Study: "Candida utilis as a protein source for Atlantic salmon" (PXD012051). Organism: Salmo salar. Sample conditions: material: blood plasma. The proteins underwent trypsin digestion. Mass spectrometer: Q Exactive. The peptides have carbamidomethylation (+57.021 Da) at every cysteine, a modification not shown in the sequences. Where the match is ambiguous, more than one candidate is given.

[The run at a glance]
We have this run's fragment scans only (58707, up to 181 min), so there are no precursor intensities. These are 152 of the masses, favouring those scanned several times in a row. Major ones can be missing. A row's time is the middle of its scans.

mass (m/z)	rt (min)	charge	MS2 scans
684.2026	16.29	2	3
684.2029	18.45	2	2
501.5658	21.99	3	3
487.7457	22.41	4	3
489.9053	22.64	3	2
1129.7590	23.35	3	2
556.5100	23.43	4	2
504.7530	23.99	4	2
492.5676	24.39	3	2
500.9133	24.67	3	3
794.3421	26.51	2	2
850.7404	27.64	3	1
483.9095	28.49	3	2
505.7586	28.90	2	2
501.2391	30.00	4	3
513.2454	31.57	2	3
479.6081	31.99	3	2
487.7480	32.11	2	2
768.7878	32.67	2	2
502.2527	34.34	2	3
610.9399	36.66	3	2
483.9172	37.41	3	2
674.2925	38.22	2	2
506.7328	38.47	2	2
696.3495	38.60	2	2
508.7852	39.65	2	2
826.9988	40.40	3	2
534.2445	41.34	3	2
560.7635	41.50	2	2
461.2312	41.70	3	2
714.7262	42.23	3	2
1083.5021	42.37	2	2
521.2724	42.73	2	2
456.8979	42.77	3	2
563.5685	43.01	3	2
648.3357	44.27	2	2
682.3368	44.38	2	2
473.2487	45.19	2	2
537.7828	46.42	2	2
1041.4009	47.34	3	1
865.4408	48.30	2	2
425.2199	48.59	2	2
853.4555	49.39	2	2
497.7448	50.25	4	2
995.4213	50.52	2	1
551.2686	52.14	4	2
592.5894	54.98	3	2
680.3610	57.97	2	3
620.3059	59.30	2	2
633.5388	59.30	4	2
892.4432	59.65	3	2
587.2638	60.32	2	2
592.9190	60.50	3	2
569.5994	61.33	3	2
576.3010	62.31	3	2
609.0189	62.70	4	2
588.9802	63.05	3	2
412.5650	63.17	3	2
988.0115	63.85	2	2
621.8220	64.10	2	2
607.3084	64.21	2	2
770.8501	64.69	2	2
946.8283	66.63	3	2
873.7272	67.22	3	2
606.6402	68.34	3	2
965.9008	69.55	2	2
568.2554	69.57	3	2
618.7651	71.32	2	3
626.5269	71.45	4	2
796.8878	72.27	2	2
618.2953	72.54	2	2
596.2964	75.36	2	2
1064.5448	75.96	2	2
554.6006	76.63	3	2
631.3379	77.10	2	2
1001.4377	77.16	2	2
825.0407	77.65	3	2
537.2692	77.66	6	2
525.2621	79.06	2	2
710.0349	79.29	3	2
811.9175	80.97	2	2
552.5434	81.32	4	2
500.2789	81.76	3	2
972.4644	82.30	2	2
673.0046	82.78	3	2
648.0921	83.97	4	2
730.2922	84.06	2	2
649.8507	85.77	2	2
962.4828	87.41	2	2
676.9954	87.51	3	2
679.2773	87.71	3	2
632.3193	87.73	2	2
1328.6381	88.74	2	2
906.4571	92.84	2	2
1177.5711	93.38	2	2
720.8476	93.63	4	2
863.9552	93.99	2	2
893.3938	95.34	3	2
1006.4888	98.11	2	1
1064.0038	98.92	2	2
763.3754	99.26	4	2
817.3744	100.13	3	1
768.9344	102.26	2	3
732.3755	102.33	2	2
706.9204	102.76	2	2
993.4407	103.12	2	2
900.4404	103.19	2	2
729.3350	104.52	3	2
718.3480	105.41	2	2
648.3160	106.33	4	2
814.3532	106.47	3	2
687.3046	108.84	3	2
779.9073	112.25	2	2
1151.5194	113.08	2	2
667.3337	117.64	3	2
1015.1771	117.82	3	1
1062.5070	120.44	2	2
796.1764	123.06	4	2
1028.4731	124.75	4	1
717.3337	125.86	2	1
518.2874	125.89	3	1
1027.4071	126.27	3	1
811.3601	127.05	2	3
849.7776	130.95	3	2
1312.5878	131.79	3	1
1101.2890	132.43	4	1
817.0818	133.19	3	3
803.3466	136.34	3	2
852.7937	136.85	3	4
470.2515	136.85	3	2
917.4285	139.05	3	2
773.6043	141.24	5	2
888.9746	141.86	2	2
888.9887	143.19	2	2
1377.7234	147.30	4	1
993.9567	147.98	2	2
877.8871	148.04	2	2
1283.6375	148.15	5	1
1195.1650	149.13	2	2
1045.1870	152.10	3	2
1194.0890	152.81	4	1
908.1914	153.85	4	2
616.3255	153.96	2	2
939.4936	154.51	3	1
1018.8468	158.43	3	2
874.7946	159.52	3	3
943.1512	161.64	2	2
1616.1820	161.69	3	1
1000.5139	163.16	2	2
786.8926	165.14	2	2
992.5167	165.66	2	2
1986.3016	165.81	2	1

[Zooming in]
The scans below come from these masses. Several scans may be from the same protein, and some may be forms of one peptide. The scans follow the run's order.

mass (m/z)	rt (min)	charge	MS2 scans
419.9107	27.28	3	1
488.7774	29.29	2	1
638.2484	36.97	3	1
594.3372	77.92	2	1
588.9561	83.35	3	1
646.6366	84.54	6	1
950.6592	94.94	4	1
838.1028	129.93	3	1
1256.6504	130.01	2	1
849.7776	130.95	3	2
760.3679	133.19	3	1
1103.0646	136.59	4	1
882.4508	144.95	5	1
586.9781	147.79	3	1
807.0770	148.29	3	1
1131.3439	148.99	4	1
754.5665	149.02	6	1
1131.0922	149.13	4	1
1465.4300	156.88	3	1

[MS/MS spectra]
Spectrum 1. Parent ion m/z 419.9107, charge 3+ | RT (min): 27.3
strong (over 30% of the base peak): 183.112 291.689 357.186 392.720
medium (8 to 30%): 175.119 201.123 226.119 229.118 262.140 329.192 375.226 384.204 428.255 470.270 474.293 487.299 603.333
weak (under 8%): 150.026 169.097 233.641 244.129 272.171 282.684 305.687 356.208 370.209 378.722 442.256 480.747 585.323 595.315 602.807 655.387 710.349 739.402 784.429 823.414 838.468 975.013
Explained peaks: y3 +VEK (375.226) | y4 +V (474.293) | y5 +E (603.333) | b6 (655.387) | b7 +E (784.429) | b7^2+ (392.720) | b8^2+ +V (442.256) | y5-H2O (585.323) | b7-NH3^2+ (384.204)
Proposed sequence: RNTVLAEVVEK
Estimated confidence: 0.90
Alternatives: none

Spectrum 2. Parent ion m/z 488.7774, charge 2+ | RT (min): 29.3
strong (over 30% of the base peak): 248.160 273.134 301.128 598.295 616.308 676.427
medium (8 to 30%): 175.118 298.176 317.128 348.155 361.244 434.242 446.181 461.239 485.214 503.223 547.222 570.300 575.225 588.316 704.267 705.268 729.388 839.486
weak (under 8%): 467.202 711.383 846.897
Explained peaks: y2 +TK (248.160) | y3 +L (361.244) | y6 +TTL (676.427) | y7 +Y (839.486) | b2 +HY (301.128) | b4 +TT (503.223) | b5 +L (616.308) | b6 +L (729.388) | b4-H2O (485.214) | b5-H2O (598.295) | b6-H2O (711.383) | a2 (273.134) | a5 (588.316)
Proposed sequence: HYTTLLTK
Estimated confidence: 0.50
Alternatives: HYTTILTK [0.50]
Probable co-eluting peptide: RECEEYCGVMK (3+), giving y4 (434.242) | b3 (446.181) | b4 (575.225) | b5 (704.267)

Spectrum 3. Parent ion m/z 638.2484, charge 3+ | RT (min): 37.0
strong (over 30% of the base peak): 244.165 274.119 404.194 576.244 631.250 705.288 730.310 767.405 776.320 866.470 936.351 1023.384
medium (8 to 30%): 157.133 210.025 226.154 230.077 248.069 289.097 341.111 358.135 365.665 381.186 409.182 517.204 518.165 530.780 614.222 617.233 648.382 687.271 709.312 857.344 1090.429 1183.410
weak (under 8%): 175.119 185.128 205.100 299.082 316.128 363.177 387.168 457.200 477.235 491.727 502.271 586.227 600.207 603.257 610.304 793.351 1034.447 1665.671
Explained peaks: y2 +PK (244.165) | y3 +C (404.194) | y5 +GD (576.244) | y6 +E (705.288) | y7 +A (776.320) | y8 +C (936.351) | y9 +S (1023.384) | y10 +C (1183.410) | b2 +IC (274.119) | b4 +QD (517.204) | b5 +N (631.250) | b6 +V (730.310) | y2-H2O (226.154) | y3-NH3 (387.168) | y6-H2O (687.271) | b5-NH3 (614.222) | internal DN (230.077) | internal CS (248.069) | internal CQ (289.097) | internal QDN (358.135) | internal QDNV (457.200) | internal CQDN (518.165)
Proposed sequence: ICQDNVCSCAEGDCPK
Estimated confidence: 0.99
Alternatives: none

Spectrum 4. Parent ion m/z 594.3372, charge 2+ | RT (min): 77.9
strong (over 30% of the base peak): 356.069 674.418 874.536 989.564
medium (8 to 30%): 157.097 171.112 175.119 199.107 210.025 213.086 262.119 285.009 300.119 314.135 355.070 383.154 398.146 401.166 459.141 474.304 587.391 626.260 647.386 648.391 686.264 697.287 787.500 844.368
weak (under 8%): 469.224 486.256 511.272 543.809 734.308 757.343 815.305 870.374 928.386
Explained peaks: y1 +R (175.119) | y4 +SVL (474.304) | y5 +I (587.391) | y6 +S (674.418) | y7 +I (787.500) | y8 +S (874.536) | y9 +D (989.564) | y10^2+ +P (543.809) | b2 +TP (199.107) | b3 +D (314.135) | b4 +S (401.166) | b4-H2O (383.154) | a2 (171.112) | internal PD (213.086) | internal PDS (300.119)
Proposed sequence: TPDSISISVLR
Estimated confidence: 0.99
Alternatives: none

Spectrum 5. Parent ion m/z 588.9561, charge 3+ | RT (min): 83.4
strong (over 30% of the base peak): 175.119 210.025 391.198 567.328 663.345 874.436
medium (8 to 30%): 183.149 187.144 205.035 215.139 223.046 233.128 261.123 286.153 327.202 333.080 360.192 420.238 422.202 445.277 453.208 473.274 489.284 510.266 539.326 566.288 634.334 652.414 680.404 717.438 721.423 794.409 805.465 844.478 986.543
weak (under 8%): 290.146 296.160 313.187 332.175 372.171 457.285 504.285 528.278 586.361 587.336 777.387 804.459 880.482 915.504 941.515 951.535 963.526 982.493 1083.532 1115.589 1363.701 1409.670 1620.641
Explained peaks: y1 +R (175.119) | y2 +D (290.146) | y3 +Y (453.208) | y4 +L (566.288) | y5 +P (663.345) | y5^2+ (332.175) | y6 +N (777.387) | y7 +P (874.436) | b3 +QLA (313.187) | b6 +SGA (528.278) | b3-NH3 (296.160) | b6-H2O (510.266)
Proposed sequence: QLASGAFTDPNPLYDR
Estimated confidence: 0.99
Alternatives: none

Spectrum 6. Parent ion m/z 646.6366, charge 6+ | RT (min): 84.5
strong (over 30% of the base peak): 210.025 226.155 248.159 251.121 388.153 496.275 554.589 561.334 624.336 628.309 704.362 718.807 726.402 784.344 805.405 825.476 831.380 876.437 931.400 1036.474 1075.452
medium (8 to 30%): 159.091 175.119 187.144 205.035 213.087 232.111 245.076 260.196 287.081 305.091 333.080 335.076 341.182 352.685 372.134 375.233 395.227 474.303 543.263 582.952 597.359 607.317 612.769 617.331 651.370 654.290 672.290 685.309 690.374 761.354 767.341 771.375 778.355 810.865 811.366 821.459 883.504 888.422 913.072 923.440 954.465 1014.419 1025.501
Explained peaks: no ion series assigned
Proposed sequence: none found

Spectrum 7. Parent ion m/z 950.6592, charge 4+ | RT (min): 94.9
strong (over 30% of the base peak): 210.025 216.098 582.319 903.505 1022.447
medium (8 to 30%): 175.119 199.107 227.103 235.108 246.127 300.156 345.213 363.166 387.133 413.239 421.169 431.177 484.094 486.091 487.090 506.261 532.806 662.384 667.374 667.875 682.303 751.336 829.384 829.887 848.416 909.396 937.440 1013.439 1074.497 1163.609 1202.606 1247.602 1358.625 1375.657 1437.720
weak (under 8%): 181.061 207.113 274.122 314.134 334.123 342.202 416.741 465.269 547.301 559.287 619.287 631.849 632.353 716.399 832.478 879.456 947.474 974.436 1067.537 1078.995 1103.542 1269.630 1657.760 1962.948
Explained peaks: no ion series assigned
Proposed sequence: unidentified

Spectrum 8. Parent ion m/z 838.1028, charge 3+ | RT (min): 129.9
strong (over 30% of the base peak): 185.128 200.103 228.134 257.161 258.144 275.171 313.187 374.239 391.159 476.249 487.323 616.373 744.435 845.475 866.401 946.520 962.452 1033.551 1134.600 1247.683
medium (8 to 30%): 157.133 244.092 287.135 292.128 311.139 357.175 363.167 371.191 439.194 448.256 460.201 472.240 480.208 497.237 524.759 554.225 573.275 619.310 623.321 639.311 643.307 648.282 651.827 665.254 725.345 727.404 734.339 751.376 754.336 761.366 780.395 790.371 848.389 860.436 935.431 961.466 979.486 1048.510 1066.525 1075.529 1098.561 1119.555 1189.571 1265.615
Explained peaks: y2 +QK (275.171) | y3 +V (374.239) | y4 +L (487.323) | y7 +TQE (845.475) | y8 +T (946.520) | y9 +S (1033.551) | y10 +T (1134.600) | y11 +L (1247.683) | b2 +LA (185.128) | b3 +Q (313.187) | b4 +Y (476.249) | b5 +F (623.321) | b6 +Q (751.376) | b7 +D (866.401) | b8 +L (979.486) | b9 +S (1066.525) | b11 +AQ (1265.615) | y2-H2O (257.161) | y2-NH3 (258.144) | y6-NH3 (727.404) | b7-H2O (848.389) | b8-NH3 (962.452) | b9-H2O (1048.510) | b10-H2O (1119.555) | a2 (157.133) | a4 (448.256) | internal AQ (200.103) | internal VQ (228.134) | internal QD (244.092) | internal SAQ (287.135) | internal QY (292.128) | internal YF (311.139) | internal QDL (357.175) | internal AQY (363.167) | internal QEL (371.191) | internal FQD (391.159) | internal QYF (439.194) | internal TTQE (460.201) | internal TQEL (472.240) | internal YFQD (554.225)
Proposed sequence: LAQYFQDLSAQLTSTTQELVQK
Estimated confidence: 0.99
Alternatives: none

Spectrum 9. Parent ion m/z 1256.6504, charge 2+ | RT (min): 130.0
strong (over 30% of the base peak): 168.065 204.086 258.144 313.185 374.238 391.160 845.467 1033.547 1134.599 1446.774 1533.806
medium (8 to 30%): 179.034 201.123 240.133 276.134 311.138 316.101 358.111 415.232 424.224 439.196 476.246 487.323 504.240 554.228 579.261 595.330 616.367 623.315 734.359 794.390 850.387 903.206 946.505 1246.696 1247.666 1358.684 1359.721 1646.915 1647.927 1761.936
The same neutral mass as scan 8, at another charge and at about the same time. Shared peaks include scan 8's b5, y3, y4, y7, y8, y9, y10 and y11.
Explained peaks: y3 +VQK (374.238) | y4 +L (487.323) | y5 +E (616.367) | y7 +TQ (845.467) | y8 +T (946.505) | y9 +S (1033.547) | y10 +T (1134.599) | y11 +L (1247.666) | y13 +AQ (1446.774) | y14 +S (1533.806) | y15 +L (1646.915) | y16 +D (1761.936) | b3 +LAQ (313.185) | b4 +Y (476.246) | b5 +F (623.315) | y2-NH3 (258.144) | b6-NH3 (734.359) | internal LS (201.123) | internal FQ (276.134) | internal YF (311.138) | internal FQD (391.160) | internal QYF (439.196) | internal FQDL (504.240) | y15 13C (1647.927)
Proposed sequence: LAQYFQDLSAQLTSTTQELVQK
Estimated confidence: 0.99
Alternatives: none

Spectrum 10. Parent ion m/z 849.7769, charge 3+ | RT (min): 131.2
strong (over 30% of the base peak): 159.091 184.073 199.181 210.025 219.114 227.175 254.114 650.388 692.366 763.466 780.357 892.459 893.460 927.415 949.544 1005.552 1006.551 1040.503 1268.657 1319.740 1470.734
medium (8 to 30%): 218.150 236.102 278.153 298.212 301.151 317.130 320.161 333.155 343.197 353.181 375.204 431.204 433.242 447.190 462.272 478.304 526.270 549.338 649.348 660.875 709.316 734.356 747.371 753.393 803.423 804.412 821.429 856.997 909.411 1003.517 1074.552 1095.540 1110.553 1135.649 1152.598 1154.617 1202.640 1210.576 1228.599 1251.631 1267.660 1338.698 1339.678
Explained peaks: y2 +AK (218.150) | y4 +FI (478.304) | y5 +A (549.338) | y6 +T (650.388) | y7 +L (763.466) | y8 +W (949.544) | y10 +SV (1135.649) | y12 +PS (1319.740) | b7 (709.316) | b8 +A (780.357) | b9 +F (927.415) | b10 +L (1040.503) | b12 +ST (1228.599) | b9-H2O (909.411) | b12-H2O (1210.576) | internal TAF (320.161) | internal LTAF (433.242) | W immonium (159.091)
Proposed sequence: KTDGSYGAFLSTPSSVWLTAFIAK
Estimated confidence: 0.99
Alternatives: none

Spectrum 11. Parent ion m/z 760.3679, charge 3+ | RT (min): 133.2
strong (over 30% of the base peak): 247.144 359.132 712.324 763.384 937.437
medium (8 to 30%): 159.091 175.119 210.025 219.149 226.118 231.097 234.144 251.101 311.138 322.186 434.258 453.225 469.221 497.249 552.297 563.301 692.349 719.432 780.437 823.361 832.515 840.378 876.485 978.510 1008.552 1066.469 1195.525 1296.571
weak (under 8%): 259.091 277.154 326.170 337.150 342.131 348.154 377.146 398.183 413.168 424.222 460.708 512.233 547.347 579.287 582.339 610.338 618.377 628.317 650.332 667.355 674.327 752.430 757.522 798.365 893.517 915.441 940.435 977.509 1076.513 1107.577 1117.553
Explained peaks: y1 +R (175.119) | y2 +F (322.186) | y3 +M (453.225) | y4 +V (552.297) | y5 +C (712.324) | y6 +Q (840.378) | y7 +P (937.437) | y7^2+ (469.221) | y8 +E (1066.469) | y9 +E (1195.525) | y10 +T (1296.571) | b2 +VF (247.144) | y5-NH3^2+ (348.154) | y6-NH3 (823.361) | y7-NH3^2+ (460.708) | a2 (219.149) | internal PQ (226.118) | internal TE (231.097) | internal EE (259.091) | internal LY (277.154) | internal YF (311.138) | internal FLY (424.222)
Proposed sequence: VFLYFAEITEEPQCVMFR
Estimated confidence: 0.99
Alternatives: none

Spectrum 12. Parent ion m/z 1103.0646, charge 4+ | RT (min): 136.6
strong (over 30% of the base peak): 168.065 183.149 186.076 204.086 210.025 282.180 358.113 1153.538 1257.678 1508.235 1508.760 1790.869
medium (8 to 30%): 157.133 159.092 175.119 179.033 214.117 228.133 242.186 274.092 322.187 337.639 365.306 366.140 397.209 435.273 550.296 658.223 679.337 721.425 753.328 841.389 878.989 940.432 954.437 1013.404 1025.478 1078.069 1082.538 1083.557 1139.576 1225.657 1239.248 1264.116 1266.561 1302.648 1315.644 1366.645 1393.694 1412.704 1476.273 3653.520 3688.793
Explained peaks: y1 +R (175.119) | y2 +F (322.187) | y3 +L (435.273) | y4 +D (550.296) | y5 +E (679.337) | y7 +QM(ox) (954.437) | y8 +A (1025.478) | y9 +Q (1153.538) | y11 +NV (1366.645) | y15 (1790.869) | y22^2+ (1302.648) | b3 +LAP (282.180) | y24-H2O^2+ (1393.694) | a2 (157.133) | internal PLAD (397.209)
Proposed sequence: LAPLADNMQAQLKPLAENMQAQLKPLVDNVQAQM(ox)EDLFR at M+1
Estimated confidence: 0.40
Alternatives: LAPLADN(deam)MQAQLKPLAENMQAQLKPLVDNVQAQM(ox)EDLFR [0.20]; LAPLADNMQAQLKPLAEN(deam)MQAQLKPLVDNVQAQM(ox)EDLFR [0.10]; LAPLADNMQ(deam)AQLKPLAENMQAQLKPLVDNVQAQM(ox)EDLFR [0.05]

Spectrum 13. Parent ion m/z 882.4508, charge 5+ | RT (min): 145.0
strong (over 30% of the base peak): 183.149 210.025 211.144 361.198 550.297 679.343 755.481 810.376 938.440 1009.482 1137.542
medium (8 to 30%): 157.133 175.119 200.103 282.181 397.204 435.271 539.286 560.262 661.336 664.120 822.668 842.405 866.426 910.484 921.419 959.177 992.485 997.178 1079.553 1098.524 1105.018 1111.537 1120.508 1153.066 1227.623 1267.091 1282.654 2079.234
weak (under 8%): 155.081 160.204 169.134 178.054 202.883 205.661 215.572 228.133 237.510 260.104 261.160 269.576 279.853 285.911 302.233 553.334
Explained peaks: y1 +R (175.119) | y3 +LF (435.271) | y4 +D (550.297) | y5 +E (679.343) | y6 +M (810.376) | y7 +Q (938.440) | y8 +A (1009.482) | y9 +Q (1137.542) | b3 +LAP (282.181) | b8 (842.405) | b12 (1282.654) | y5-H2O (661.336) | y7-NH3 (921.419) | y9-NH3 (1120.508) | y9-H2O^2+ (560.262) | a2 (157.133) | internal PL-CO (183.149) | internal QA (200.103) | internal PL (211.144) | internal VQ (228.133) | internal MQ (260.104) | internal LF (261.160) | internal PLVDN (539.286)
Proposed sequence: LAPLADNM(ox)QAQLKPLAENMQAQLKPLVDNVQAQMEDLFR
Estimated confidence: 0.80
Alternatives: LAPLADNMQAQLKPLAENM(ox)QAQLKPLVDNVQAQMEDLFR [0.10]

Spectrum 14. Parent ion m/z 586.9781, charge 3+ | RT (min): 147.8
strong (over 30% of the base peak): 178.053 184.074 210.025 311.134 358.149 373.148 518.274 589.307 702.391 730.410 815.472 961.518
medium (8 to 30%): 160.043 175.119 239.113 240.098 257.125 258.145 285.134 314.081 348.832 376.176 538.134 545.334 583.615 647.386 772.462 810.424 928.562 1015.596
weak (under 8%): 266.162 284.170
Explained peaks: y2 +HK (284.170) | y4 +SF (518.274) | y5 +A (589.307) | y6 +I (702.391) | y7 +L (815.472) | y8 +L (928.562) | y9 +S (1015.596) | y2-H2O (266.162) | a3 (258.145)
Proposed sequence: (ac)-SGVQQAMSLLIASFHK
Estimated confidence: 0.90
Alternatives: none

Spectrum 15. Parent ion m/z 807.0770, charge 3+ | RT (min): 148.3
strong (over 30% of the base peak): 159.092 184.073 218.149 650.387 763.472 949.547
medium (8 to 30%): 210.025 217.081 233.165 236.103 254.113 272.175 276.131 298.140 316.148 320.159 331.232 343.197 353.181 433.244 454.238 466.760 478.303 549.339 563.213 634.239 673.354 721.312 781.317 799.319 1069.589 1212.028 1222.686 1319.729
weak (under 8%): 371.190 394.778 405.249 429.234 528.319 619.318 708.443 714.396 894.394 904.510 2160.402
Compared with scan 10, this peptide measures about 128.10 Da lighter. The peaks in common include scan 10's y2, y4, y5, y6, y7, y8 and y12. Shifted by that mass: that scan's b9 to 799.319 (b8 here).
Explained peaks: y2 +AK (218.149) | y3 +I (331.232) | y4 +F (478.303) | y5 +A (549.339) | y6 +T (650.387) | y7 +L (763.472) | y8 +W (949.547) | y11 +SSV (1222.686) | y12 +P (1319.729) | b2 +TD (217.081) | b8 (799.319) | y8-NH3^2+ (466.760) | b6-H2O (563.213) | b7-H2O (634.239) | b8-H2O (781.317) | b9-H2O (894.394) | internal GAF (276.131) | internal TAF (320.159) | internal PSSV (371.190) | internal LTAF (433.244) | W immonium (159.092)
Proposed sequence: TDGSYGAFLSTPSSVWLTAFIAK
Estimated confidence: 0.99
Alternatives: none

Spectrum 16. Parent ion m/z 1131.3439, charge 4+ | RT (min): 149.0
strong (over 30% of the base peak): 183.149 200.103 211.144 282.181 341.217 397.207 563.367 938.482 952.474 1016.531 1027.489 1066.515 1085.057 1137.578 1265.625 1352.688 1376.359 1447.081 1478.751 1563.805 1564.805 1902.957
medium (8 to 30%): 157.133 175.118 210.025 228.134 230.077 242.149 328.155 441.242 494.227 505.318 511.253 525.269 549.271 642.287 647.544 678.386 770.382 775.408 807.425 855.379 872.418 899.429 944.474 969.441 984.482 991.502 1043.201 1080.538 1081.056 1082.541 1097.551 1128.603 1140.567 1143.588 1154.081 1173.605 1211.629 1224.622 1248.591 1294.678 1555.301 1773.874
Explained peaks: y4 (563.367) | y5 +D (678.386) | y6 +E (807.425) | y7 +M (938.482) | y8 +Q (1066.515) | y9 +A (1137.578) | y10 +Q (1265.625) | y12 +NV (1478.751) | y16 (1902.957) | y27^2+ (1563.805) | b3 +LAP (282.181) | b31^3+ (1128.603) | y10-NH3 (1248.591) | y27-NH3^2+ (1555.301) | b19-H2O^2+ (1016.531) | b20-H2O^2+ (1080.538) | b20-NH3^2+ (1081.056) | a2 (157.133) | internal PLAD (397.207) | internal QAQL (441.242) | internal PLADN (511.253) | internal PLAEN (525.269) | internal PLADNM (642.287)
Proposed sequence: LAPLADNMQAQLKPLAENMQAQLKPLVDNVQAQMEDLFRK at M+2
Estimated confidence: 0.80
Alternatives: LAPLADN(deam)MQAQLKPLAENMQAQLKPLVDNVQAQMEDLFRK at M+1 [0.05]

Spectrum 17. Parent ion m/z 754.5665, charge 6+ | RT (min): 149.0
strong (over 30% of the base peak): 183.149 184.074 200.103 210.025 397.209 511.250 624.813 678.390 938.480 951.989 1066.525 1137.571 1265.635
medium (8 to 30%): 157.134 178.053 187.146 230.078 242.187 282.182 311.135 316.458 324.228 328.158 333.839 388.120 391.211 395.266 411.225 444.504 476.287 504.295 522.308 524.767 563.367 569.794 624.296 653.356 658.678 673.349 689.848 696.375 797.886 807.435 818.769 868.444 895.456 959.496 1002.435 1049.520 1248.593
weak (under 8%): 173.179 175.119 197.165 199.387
Explained peaks: y4 (563.367) | y5 +D (678.390) | y6 +E (807.435) | y7 +M (938.480) | y8 +Q (1066.525) | y9 +A (1137.571) | y10 +Q (1265.635) | y16^2+ (951.989) | b3 +LAP (282.182) | b4 +L (395.266) | y8-NH3 (1049.520) | y8-H2O^2+ (524.767) | y10-NH3 (1248.593) | y10-NH3^2+ (624.813) | a2 (157.134) | internal PLAD (397.209) | internal PLAE (411.225) | internal PLADN (511.250)
Proposed sequence: LAPLADNMQAQLKPLAENMQAQLKPLVDNVQAQMEDLFRK at M+2
Estimated confidence: 0.75
Alternatives: none

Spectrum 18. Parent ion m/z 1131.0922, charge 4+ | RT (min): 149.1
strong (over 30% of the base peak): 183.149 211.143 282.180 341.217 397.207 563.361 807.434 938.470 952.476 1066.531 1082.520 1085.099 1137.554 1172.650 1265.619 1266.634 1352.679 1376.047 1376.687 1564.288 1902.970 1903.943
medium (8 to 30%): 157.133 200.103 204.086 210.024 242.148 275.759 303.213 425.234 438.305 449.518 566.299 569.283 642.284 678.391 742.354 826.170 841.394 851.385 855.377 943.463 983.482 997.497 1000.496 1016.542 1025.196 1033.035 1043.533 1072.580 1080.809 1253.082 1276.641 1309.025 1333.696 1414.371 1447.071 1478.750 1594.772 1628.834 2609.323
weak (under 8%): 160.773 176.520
Explained peaks: y2 +RK (303.213) | y4 +LF (563.361) | y5 +D (678.391) | y6 +E (807.434) | y7 +M (938.470) | y8 +Q (1066.531) | y9 +A (1137.554) | y9^2+ (569.283) | y10 +Q (1265.619) | y13 +DN(deam)V (1594.772) | y16 +PLV (1903.943) | y16^2+ (952.476) | y17^2+ +K (1016.542) | y27^2+ (1564.288) | y35^3+ (1352.679) | b3 +LAP (282.180) | b12 (1266.634) | b30^2+ (1628.834) | y16-H2O^2+ (943.463) | a2 (157.133) | internal PL-CO (183.149) | internal QA (200.103) | internal PL (211.143) | internal QL (242.148) | internal PLAD (397.207) | internal PLVD (425.234) | internal KPLV (438.305) | internal PLADNM (642.284)
Proposed sequence: LAPLADNMQAQLKPLAENMQAQLKPLVDN(deam)VQAQMEDLFRK
Estimated confidence: 0.35
Alternatives: LAPLADNMQAQLKPLAEN(deam)MQAQLKPLVDNVQAQMEDLFRK [0.10]

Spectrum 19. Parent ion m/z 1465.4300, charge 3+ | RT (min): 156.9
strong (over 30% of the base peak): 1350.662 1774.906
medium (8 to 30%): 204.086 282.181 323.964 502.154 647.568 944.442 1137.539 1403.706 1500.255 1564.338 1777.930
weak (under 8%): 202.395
Explained peaks: y9 (1137.539) | y11 +NV (1350.662) | y15 (1774.906) | b3 +LAP (282.181)
Proposed sequence: LAPLADNMQAQLKPLAENMQAQLKPLVDNVQAQMEDLFR at M+2
Estimated confidence: 0.25
Alternatives: LAPLADNMQAQLKPLAEN(deam)MQAQLKPLVDNVQAQMEDLFR at M+1 [0.20]; LAPLADNMQAQLKPLAENMQAQ(deam)LKPLVDNVQAQMEDLFR at M+1 [0.05]; LAPLADNMQAQLKPLAENMQ(deam)AQLKPLVDNVQAQMEDLFR at M+1 [0.05]

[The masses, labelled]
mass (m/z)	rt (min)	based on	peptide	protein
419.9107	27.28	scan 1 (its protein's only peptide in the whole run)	RNTVLAEVVEK	Tripartite motif-containing protein 16 (A0ABM3DT23) (rests on one peptide)
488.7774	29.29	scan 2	HYTTLLTK (I or L uncertain)	Complement C4-B (A0A1S3NRS7)
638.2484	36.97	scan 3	ICQDNVCSCAEGDCPK	Complement C4-B (A0A1S3NRS7)
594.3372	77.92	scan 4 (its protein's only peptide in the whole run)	TPDSISISVLR	Hemicentin-1-like (A0ABM3EE95) (rests on one peptide)
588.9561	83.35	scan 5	QLASGAFTDPNPLYDR	Complement C4-B (A0A1S3NRS7)
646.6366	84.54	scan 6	not assigned	-
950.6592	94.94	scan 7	not assigned	-
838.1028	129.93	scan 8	LAQYFQDLSAQLTSTTQELVQK	AFP4
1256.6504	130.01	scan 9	LAQYFQDLSAQLTSTTQELVQK	AFP4
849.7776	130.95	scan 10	KTDGSYGAFLSTPSSVWLTAFIAK	Complement C4-B (A0A1S3NRS7)
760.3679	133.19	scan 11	VFLYFAEITEEPQCVMFR	Complement C4-B (A0A1S3NRS7)
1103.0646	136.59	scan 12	LAPLADNMQAQLKPLAENMQAQLKPLVDNVQAQM(ox)EDLFR at M+1 (only a guess)	AFP4, if the peptide is right
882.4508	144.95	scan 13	LAPLADNM(ox)QAQLKPLAENMQAQLKPLVDNVQAQMEDLFR (site uncertain)	AFP4
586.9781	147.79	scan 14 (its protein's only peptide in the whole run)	(ac)-SGVQQAMSLLIASFHK	S10I (rests on one peptide)
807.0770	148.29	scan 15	TDGSYGAFLSTPSSVWLTAFIAK	Complement C4-B (A0A1S3NRS7)
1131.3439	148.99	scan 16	LAPLADNMQAQLKPLAENMQAQLKPLVDNVQAQMEDLFRK at M+2 (uncertain)	AFP4
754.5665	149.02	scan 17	LAPLADNMQAQLKPLAENMQAQLKPLVDNVQAQMEDLFRK at M+2 (uncertain)	AFP4, if the peptide is right
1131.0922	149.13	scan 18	LAPLADNMQAQLKPLAENMQAQLKPLVDN(deam)VQAQMEDLFRK (only a guess)	AFP4, if the peptide is right
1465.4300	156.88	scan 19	LAPLADNMQAQLKPLAENMQAQLKPLVDNVQAQMEDLFR at M+2 (only a guess)	AFP4, if the peptide is right

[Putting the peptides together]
- Scans 2, 3, 5, 10, 11 and 15: 6 peptides of Complement C4-B (LOC106581002, A0A1S3NRS7). These scans cover residues 1050-1073, 1100-1115, 1493-1510, 1553-1568 and 1611-1618 of its 1716 residues.
- Scans 8, 9, 13 and 16: 3 peptides of Type-4 ice-structuring protein (AFP4, B5X6Y1). These scans cover residues 29-50 and 71-110 of its 120 residues. Scans 12, 17, 18 and 19 may belong here too.